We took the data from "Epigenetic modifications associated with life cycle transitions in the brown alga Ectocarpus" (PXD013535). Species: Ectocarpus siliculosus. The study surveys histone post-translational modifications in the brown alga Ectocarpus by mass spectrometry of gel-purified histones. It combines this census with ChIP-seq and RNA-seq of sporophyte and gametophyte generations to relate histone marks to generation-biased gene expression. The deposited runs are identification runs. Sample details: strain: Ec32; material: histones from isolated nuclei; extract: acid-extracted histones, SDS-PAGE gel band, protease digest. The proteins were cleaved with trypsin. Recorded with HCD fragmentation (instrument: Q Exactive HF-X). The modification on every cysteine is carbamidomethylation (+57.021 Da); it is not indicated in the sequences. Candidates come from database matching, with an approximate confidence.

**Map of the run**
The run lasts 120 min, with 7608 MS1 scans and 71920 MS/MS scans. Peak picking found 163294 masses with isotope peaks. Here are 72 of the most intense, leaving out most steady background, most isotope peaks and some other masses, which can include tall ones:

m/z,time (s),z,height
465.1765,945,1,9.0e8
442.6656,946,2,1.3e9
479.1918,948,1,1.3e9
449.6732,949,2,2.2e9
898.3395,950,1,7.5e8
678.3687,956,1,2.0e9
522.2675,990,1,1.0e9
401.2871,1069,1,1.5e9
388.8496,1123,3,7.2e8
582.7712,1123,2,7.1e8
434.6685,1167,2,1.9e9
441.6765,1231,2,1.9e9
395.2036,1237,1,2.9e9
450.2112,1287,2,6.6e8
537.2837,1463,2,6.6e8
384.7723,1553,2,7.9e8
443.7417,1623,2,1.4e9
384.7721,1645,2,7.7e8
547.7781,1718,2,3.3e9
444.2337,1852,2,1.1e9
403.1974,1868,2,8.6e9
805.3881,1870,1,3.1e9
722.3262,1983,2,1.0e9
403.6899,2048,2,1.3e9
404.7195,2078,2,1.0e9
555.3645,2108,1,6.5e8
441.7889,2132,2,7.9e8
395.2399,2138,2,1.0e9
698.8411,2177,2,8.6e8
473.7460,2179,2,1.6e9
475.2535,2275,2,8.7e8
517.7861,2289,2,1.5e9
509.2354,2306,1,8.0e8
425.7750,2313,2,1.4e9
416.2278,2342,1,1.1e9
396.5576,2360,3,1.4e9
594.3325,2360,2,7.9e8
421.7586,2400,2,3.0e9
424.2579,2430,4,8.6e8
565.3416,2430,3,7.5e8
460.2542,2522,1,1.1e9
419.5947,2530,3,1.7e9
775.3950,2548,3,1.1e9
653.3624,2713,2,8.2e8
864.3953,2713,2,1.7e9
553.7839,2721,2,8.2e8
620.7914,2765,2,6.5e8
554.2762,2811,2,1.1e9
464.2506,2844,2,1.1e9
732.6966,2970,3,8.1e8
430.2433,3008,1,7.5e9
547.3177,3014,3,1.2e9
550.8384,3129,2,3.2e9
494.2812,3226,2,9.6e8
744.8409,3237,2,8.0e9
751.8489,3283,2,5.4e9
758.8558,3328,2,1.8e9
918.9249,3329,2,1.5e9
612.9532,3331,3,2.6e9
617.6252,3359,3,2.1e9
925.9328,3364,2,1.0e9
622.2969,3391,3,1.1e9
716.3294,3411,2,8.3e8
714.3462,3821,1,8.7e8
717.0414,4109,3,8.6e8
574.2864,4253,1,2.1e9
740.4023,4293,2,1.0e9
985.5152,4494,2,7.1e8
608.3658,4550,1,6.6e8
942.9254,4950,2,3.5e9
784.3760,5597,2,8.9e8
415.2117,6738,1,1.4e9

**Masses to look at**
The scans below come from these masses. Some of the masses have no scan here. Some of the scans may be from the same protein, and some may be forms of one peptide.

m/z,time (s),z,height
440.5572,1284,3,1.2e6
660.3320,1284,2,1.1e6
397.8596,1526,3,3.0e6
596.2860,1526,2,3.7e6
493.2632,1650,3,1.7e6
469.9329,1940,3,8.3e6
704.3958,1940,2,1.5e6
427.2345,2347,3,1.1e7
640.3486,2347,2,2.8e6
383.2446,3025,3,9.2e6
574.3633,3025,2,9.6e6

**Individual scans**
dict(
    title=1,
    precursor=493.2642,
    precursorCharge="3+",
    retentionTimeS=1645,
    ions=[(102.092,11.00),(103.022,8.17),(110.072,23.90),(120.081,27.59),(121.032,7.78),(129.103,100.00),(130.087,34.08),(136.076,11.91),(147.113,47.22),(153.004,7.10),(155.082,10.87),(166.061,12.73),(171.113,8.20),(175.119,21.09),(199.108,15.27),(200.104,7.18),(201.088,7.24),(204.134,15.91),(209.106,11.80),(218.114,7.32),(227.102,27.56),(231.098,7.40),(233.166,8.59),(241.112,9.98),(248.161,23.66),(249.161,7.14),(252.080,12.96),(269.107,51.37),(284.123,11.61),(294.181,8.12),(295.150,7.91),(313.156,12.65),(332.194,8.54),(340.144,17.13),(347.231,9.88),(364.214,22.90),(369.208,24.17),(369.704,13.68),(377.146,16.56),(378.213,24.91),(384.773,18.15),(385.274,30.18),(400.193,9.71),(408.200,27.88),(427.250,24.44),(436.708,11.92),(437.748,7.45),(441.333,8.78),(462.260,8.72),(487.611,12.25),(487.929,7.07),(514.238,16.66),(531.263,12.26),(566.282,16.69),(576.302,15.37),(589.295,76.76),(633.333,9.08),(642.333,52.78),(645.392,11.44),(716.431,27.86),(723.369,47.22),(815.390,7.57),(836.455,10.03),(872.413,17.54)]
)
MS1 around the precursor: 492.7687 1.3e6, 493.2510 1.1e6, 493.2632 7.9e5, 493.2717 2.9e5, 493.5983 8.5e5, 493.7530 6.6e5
Matched peaks: 129.103 = y1-18 | 642.333 = b5 | 147.113 = y1 | 723.369 = y6 | 130.087 = y1-17 | 120.081 = immonium F | 378.213 = b6(2+) | 369.208 = b6-18(2+) | 248.161 = y2 | 566.282 = b9(2+) | 514.238 = b4 | 377.146 = internal FND | 576.302 = y5 | 313.156 = b5-17(2+) | 836.455 = y7 | 347.231 = y3 | 400.193 = b3 | 462.260 = y4
Possible sequences:
  NRENKIFNDVTK (confident)
Likely interfering peptide: MHALSIQGK, 2+, precursor 492.77. Ions: 204.134 = y2 | 269.107 = b2 | 332.194 = y3 | 340.144 = b3 | 645.392 = y6 | 716.431 = y7

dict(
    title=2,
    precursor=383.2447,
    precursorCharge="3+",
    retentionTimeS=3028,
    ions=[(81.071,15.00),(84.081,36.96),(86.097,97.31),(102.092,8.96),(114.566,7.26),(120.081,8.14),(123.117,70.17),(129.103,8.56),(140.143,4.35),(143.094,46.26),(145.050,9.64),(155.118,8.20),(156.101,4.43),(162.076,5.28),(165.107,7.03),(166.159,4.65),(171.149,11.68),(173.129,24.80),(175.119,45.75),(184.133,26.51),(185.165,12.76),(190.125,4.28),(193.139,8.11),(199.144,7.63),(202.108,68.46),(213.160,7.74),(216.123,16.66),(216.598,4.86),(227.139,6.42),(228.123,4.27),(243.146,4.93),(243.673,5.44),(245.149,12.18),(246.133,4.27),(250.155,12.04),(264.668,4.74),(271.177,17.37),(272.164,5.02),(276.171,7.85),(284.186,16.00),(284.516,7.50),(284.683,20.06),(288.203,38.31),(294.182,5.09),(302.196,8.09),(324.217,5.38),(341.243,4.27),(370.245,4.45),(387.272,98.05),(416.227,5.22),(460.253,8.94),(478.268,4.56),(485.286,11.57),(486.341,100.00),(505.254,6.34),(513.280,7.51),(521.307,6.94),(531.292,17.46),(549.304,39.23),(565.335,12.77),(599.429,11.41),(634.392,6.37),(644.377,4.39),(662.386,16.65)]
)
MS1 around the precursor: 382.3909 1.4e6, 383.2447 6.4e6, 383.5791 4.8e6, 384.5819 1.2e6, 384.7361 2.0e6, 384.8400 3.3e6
Matched peaks: 486.341 = y4 | 387.272 = y3 | 86.097 = immonium L/I | 175.119 = y1 | 549.304 = b5 | 288.203 = y2 | 84.081 = immonium K-17 | 531.292 = b5-18 | 271.177 = y2-17 | 662.386 = b6 | 185.165 = internal IV-28 | 171.149 = internal VV-28 | 599.429 = y5 | 460.253 = b4-18 | 120.081 = immonium F | 276.171 = b2 | 213.160 = internal IV | 199.144 = internal VV | 521.307 = a5 | 634.392 = a6 | 243.673 = y4(2+) | 478.268 = b4 | 370.245 = y3-17 | 644.377 = b6-18
Possible sequences:
  KFTTAIVVLR (confident)

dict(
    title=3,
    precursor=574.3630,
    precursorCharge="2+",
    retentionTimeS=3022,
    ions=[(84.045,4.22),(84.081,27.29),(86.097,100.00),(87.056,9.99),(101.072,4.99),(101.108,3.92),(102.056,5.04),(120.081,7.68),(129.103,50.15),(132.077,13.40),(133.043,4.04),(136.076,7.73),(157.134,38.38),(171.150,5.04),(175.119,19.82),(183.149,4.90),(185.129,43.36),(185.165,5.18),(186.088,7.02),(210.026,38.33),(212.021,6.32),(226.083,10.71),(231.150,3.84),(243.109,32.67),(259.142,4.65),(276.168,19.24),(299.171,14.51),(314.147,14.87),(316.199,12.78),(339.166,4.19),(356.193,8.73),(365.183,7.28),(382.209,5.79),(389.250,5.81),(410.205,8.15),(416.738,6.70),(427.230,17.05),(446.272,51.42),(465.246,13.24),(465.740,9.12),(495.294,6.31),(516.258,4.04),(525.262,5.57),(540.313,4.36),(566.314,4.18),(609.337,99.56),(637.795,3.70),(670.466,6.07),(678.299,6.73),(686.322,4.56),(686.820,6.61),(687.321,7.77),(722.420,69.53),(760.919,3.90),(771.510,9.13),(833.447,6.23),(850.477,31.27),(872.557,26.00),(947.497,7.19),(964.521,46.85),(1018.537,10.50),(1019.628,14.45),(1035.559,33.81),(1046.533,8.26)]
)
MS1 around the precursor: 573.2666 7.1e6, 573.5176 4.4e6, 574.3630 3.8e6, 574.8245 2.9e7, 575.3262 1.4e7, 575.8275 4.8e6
Matched peaks: 86.097 = immonium L/I | 84.081 = immonium K-17 | 872.557 = y8 | 175.119 = y1 | 276.168 = b2 | 1019.628 = y9 | 771.510 = y7 | 120.081 = immonium F | 670.466 = y6 | 259.142 = b2-17 | 101.108 = a1
Possible sequences:
  KFTTAIVVLR (confident)
Likely interfering peptide: IANQLYGLTR, 2+, precursor 574.82. Ions: 185.129 = b2 | 299.171 = b3 | 389.250 = y3 | 427.230 = b4 | 446.272 = y4 | 540.313 = b5 | 609.337 = y5 | 722.420 = y6 | 850.477 = y7 | 964.521 = y8 | 1035.559 = y9

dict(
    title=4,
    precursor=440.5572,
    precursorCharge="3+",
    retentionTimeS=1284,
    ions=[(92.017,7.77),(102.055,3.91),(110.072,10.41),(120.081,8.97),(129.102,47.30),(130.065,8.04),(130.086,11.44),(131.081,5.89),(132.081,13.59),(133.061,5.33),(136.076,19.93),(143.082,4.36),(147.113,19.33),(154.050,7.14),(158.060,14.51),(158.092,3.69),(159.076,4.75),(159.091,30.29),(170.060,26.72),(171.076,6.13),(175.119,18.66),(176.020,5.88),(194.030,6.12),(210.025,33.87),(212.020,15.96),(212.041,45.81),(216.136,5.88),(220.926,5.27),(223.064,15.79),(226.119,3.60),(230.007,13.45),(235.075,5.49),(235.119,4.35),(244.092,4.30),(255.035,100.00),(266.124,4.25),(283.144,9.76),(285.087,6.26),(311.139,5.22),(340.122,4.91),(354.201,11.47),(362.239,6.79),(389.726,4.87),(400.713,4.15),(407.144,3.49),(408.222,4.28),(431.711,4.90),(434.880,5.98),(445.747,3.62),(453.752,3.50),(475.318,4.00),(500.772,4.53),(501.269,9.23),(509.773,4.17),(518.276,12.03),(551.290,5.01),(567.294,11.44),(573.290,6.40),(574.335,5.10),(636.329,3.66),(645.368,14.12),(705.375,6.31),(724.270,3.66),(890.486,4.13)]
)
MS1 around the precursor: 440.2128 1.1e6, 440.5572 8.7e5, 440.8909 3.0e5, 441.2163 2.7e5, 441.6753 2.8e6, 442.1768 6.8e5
Matched peaks: 129.102 = y1-18 | 159.091 = immonium W | 147.113 = y1 | 130.086 = y1-17 | 567.294 = y10(2+) | 501.269 = y9-17(2+) | 362.239 = y3 | 705.375 = y6 | 434.880 = parent-17(3+) | 500.772 = y9-18(2+) | 509.773 = y9(2+) | 890.486 = y8 | 475.318 = y4 | 445.747 = y8(2+)
Possible sequences:
  WDQGKDDLSKK (confident)

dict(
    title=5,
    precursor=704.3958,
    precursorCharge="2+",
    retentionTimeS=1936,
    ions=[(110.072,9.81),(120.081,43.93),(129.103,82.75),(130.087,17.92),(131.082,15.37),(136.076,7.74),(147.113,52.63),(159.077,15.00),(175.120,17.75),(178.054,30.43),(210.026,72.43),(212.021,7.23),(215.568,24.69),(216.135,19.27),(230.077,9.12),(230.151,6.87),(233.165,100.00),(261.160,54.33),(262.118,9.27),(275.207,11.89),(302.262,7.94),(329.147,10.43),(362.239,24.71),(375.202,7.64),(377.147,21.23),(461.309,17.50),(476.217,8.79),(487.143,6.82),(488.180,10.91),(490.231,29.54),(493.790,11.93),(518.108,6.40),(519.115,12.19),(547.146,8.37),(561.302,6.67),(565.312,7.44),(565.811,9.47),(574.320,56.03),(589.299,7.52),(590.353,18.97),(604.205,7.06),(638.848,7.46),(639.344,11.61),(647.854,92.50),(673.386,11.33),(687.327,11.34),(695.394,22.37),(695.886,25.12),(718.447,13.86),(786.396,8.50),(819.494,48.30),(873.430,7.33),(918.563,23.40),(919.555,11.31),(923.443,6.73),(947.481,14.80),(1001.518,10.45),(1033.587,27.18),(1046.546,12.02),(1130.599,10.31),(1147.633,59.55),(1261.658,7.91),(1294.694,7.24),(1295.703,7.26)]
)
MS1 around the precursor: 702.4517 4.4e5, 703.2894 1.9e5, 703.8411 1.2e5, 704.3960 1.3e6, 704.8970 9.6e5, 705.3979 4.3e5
Matched peaks: 233.165 = a2 | 647.854 = y11(2+) | 129.103 = y1-18 | 1147.633 = y10 | 574.320 = y10(2+) | 261.160 = b2 | 147.113 = y1 | 819.494 = y7 | 120.081 = immonium F | 490.231 = b4 | 1033.587 = y9 | 695.886 = parent-17(2+) | 362.239 = y3 | 918.563 = y8 | 695.394 = parent-18(2+) | 377.147 = internal FND | 216.135 = internal SK | 590.353 = y5 | 130.087 = y1-17 | 461.309 = y4 | 947.481 = b8 | 718.447 = y6 | 1046.546 = b9 | 275.207 = y2 | 639.344 = y11-17(2+) | 329.147 = internal NDV | 1130.599 = y10-17 | 565.811 = y10-17(2+) | 262.118 = internal FN | 230.077 = internal ND | 476.217 = internal FNDV | 375.202 = b3 | 589.299 = b5 | 638.848 = y11-18(2+) | 565.312 = y10-18(2+) | 1295.703 = y11 13C | 1294.694 = y11 | 230.151 = internal TK | 561.302 = a5
Possible sequences:
  IFNDVTKEVSKK (confident)

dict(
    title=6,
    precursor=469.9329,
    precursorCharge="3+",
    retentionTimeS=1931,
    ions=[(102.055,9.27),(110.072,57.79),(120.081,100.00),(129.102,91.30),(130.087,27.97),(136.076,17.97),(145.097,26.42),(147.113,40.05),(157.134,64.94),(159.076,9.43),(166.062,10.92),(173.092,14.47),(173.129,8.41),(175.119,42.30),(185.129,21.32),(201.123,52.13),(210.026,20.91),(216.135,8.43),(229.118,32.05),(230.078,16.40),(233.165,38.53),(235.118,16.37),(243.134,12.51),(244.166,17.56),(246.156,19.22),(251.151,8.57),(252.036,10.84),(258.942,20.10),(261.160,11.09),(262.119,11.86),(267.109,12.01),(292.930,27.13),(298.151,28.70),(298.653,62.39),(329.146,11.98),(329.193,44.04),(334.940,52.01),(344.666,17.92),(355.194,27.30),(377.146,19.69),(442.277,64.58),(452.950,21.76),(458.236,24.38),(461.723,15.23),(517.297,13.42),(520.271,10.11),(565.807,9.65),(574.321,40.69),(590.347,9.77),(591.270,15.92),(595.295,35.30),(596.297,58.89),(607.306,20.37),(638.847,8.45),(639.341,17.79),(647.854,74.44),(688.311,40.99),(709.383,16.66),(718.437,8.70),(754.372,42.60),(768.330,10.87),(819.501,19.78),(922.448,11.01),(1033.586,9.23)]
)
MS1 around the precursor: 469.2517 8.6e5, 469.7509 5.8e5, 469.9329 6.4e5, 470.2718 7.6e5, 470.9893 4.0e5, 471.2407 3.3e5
Same neutral mass as scan 5, in a different charge state and at about the same time. Shared peaks include that scan's b2, y1, y5, y6, y7, y9, y10(2+) and y11(2+).
Matched peaks: 120.081 = immonium F | 129.102 = y1-18 | 647.854 = y11(2+) | 574.321 = y10(2+) | 147.113 = y1 | 233.165 = a2 | 130.087 = y1-17 | 819.501 = y7 | 377.146 = internal FND | 639.341 = y11-17(2+) | 517.297 = y9(2+) | 329.146 = internal NDV | 261.160 = b2 | 590.347 = y5 | 565.807 = y10-17(2+) | 102.055 = immonium E | 1033.586 = y9 | 718.437 = y6 | 638.847 = y11-18(2+)
Possible sequences:
  IFNDVTKEVSKK (confident)

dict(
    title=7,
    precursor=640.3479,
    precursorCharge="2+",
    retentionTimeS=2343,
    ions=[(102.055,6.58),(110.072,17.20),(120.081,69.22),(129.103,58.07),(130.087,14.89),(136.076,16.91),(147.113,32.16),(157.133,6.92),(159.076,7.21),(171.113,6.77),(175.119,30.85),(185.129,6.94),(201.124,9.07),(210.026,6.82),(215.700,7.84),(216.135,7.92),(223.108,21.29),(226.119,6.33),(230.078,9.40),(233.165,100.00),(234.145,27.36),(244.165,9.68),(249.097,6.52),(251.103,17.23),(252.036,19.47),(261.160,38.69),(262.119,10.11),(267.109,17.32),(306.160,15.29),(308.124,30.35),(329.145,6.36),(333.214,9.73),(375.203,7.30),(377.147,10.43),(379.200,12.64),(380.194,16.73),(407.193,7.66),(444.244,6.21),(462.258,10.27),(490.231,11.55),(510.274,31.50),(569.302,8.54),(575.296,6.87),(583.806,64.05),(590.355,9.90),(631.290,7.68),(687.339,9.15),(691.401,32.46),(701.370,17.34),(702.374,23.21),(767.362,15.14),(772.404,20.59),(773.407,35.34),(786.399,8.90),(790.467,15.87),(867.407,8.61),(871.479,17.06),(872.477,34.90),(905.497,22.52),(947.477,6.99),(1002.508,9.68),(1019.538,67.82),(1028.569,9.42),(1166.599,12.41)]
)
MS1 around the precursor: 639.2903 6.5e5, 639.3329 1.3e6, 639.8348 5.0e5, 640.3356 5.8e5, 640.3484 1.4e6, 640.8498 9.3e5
Against scan 6, this peptide measures about 128.10 Da lighter. Recurring here: scan 6's b2 and y1. Moved by the same mass, divided by the ion's charge: scan 6's y5 to 462.258 (y4 here), y6 to 590.355 (y5 here), y7 to 691.401 (y6 here), y9 to 905.497 (y8 here), y10(2+) to 510.274 (y9(2+) here).
Matched peaks: 233.165 = a2 | 120.081 = immonium F | 1019.538 = y9 | 583.806 = y10(2+) | 129.103 = y1-18 | 261.160 = b2 | 691.401 = y6 | 147.113 = y1 | 510.274 = y9(2+) | 234.145 = y2 | 905.497 = y8 | 790.467 = y7 | 130.087 = y1-17 | 1166.599 = y10 | 490.231 = b4 | 377.147 = internal FND | 462.258 = y4 | 262.119 = internal FN | 590.355 = y5 | 333.214 = y3 | 1002.508 = y9-17 | 230.078 = internal ND | 201.124 = internal VT | 216.135 = y2-18 | 375.203 = b3 | 947.477 = b8 | 575.296 = y10-17(2+) | 102.055 = immonium E | 329.145 = internal NDV | 444.244 = y4-18
Possible sequences:
  IFNDVTKEVSK (confident)

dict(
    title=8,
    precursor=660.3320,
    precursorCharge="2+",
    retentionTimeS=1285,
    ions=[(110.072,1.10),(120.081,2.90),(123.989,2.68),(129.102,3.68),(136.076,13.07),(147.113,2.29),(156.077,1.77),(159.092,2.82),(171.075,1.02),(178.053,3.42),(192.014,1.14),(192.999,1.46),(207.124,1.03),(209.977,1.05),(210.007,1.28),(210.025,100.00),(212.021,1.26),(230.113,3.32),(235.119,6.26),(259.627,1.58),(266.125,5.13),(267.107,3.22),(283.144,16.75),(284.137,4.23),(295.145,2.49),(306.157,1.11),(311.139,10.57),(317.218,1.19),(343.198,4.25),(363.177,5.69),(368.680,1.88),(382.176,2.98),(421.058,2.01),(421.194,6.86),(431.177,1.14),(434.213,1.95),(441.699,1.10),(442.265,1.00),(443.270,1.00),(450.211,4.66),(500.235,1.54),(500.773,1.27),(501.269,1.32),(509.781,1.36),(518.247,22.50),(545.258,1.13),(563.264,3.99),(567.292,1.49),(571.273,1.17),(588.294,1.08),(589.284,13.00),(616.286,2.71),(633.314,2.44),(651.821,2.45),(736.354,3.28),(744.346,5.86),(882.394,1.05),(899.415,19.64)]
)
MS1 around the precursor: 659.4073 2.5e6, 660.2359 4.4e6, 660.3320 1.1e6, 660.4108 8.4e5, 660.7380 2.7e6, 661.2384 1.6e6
Same neutral mass as scan 4, at another charge and at about the same time. Recurring here: scan 4's y1, y9(2+) and y10(2+).
Matched peaks: 129.102 = y1-18 | 159.092 = immonium W | 651.821 = parent-17(2+) | 147.113 = y1 | 567.292 = y10(2+) | 509.781 = y9(2+) | 501.269 = y9-17(2+) | 500.773 = y9-18(2+)
Possible sequences:
  WDQGKDDLSKK (fairly confident)

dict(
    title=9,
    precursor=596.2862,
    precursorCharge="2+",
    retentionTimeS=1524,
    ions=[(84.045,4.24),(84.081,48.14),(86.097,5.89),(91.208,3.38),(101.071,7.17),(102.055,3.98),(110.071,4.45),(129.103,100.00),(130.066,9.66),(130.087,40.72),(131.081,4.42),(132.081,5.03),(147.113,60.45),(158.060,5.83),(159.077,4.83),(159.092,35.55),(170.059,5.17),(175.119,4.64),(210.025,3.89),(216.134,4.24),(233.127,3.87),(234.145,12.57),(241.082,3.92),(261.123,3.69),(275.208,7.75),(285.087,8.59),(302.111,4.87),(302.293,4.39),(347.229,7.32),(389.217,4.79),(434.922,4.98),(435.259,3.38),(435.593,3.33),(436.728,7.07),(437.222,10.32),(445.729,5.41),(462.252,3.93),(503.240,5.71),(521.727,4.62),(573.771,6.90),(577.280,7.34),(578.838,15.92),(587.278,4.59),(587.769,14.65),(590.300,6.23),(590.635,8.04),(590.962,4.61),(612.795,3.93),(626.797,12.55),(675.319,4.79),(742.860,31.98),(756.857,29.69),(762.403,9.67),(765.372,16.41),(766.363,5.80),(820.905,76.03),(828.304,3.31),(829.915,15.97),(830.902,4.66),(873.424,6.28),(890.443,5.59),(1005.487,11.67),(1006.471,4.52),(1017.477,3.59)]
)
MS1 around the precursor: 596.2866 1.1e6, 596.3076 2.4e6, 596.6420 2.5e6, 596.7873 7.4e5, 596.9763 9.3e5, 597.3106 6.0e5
Against scan 8, this peptide measures about 128.09 Da lighter. The peaks in common include that scan's y1. Shifted by that mass, divided by the ion's charge: that scan's y9(2+) to 445.729 (y8(2+) here), y10(2+) to 503.240 (y9(2+) here).
Matched peaks: 129.103 = y1-18 | 147.113 = y1 | 84.081 = immonium K-17 | 130.087 = y1-17 | 159.092 = immonium W | 587.769 = parent-17(2+) | 234.145 = y2 | 1005.487 = y9 | 437.222 = y8-17(2+) | 762.403 = y7 | 577.280 = y5 | 347.229 = y3 | 101.071 = immonium Q | 436.728 = y8-18(2+) | 873.424 = y8-17 | 86.097 = immonium L/I | 503.240 = y9(2+) | 890.443 = y8 | 445.729 = y8(2+) | 302.111 = b2 | 587.278 = parent-18(2+) | 84.045 = immonium Q-17 | 216.134 = y2-18 | 462.252 = y4 | 828.304 = b7-17
Possible sequences:
  WDQGKDDLSK (confident)

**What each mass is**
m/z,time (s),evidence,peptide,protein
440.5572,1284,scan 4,WDQGKDDLSKK,atpF
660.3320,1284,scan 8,WDQGKDDLSKK,atpF
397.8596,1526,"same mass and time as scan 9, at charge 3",WDQGKDDLSK,atpF
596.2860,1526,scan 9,WDQGKDDLSK,atpF
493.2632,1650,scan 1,NRENKIFNDVTK,atpF
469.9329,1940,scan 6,IFNDVTKEVSKK,atpF
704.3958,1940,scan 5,IFNDVTKEVSKK,atpF
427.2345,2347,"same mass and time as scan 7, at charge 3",IFNDVTKEVSK,atpF
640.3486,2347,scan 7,IFNDVTKEVSK,atpF
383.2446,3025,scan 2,KFTTAIVVLR,atpF
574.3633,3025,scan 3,KFTTAIVVLR,atpF

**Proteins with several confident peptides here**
- Scans 1, 2, 3, 4, 5, 6, 7, 8 and 9: 6 peptides of ATP synthase subunit b, chloroplastic (atpF, D1J795). These scans cover residues 102-138 of its 169 residues.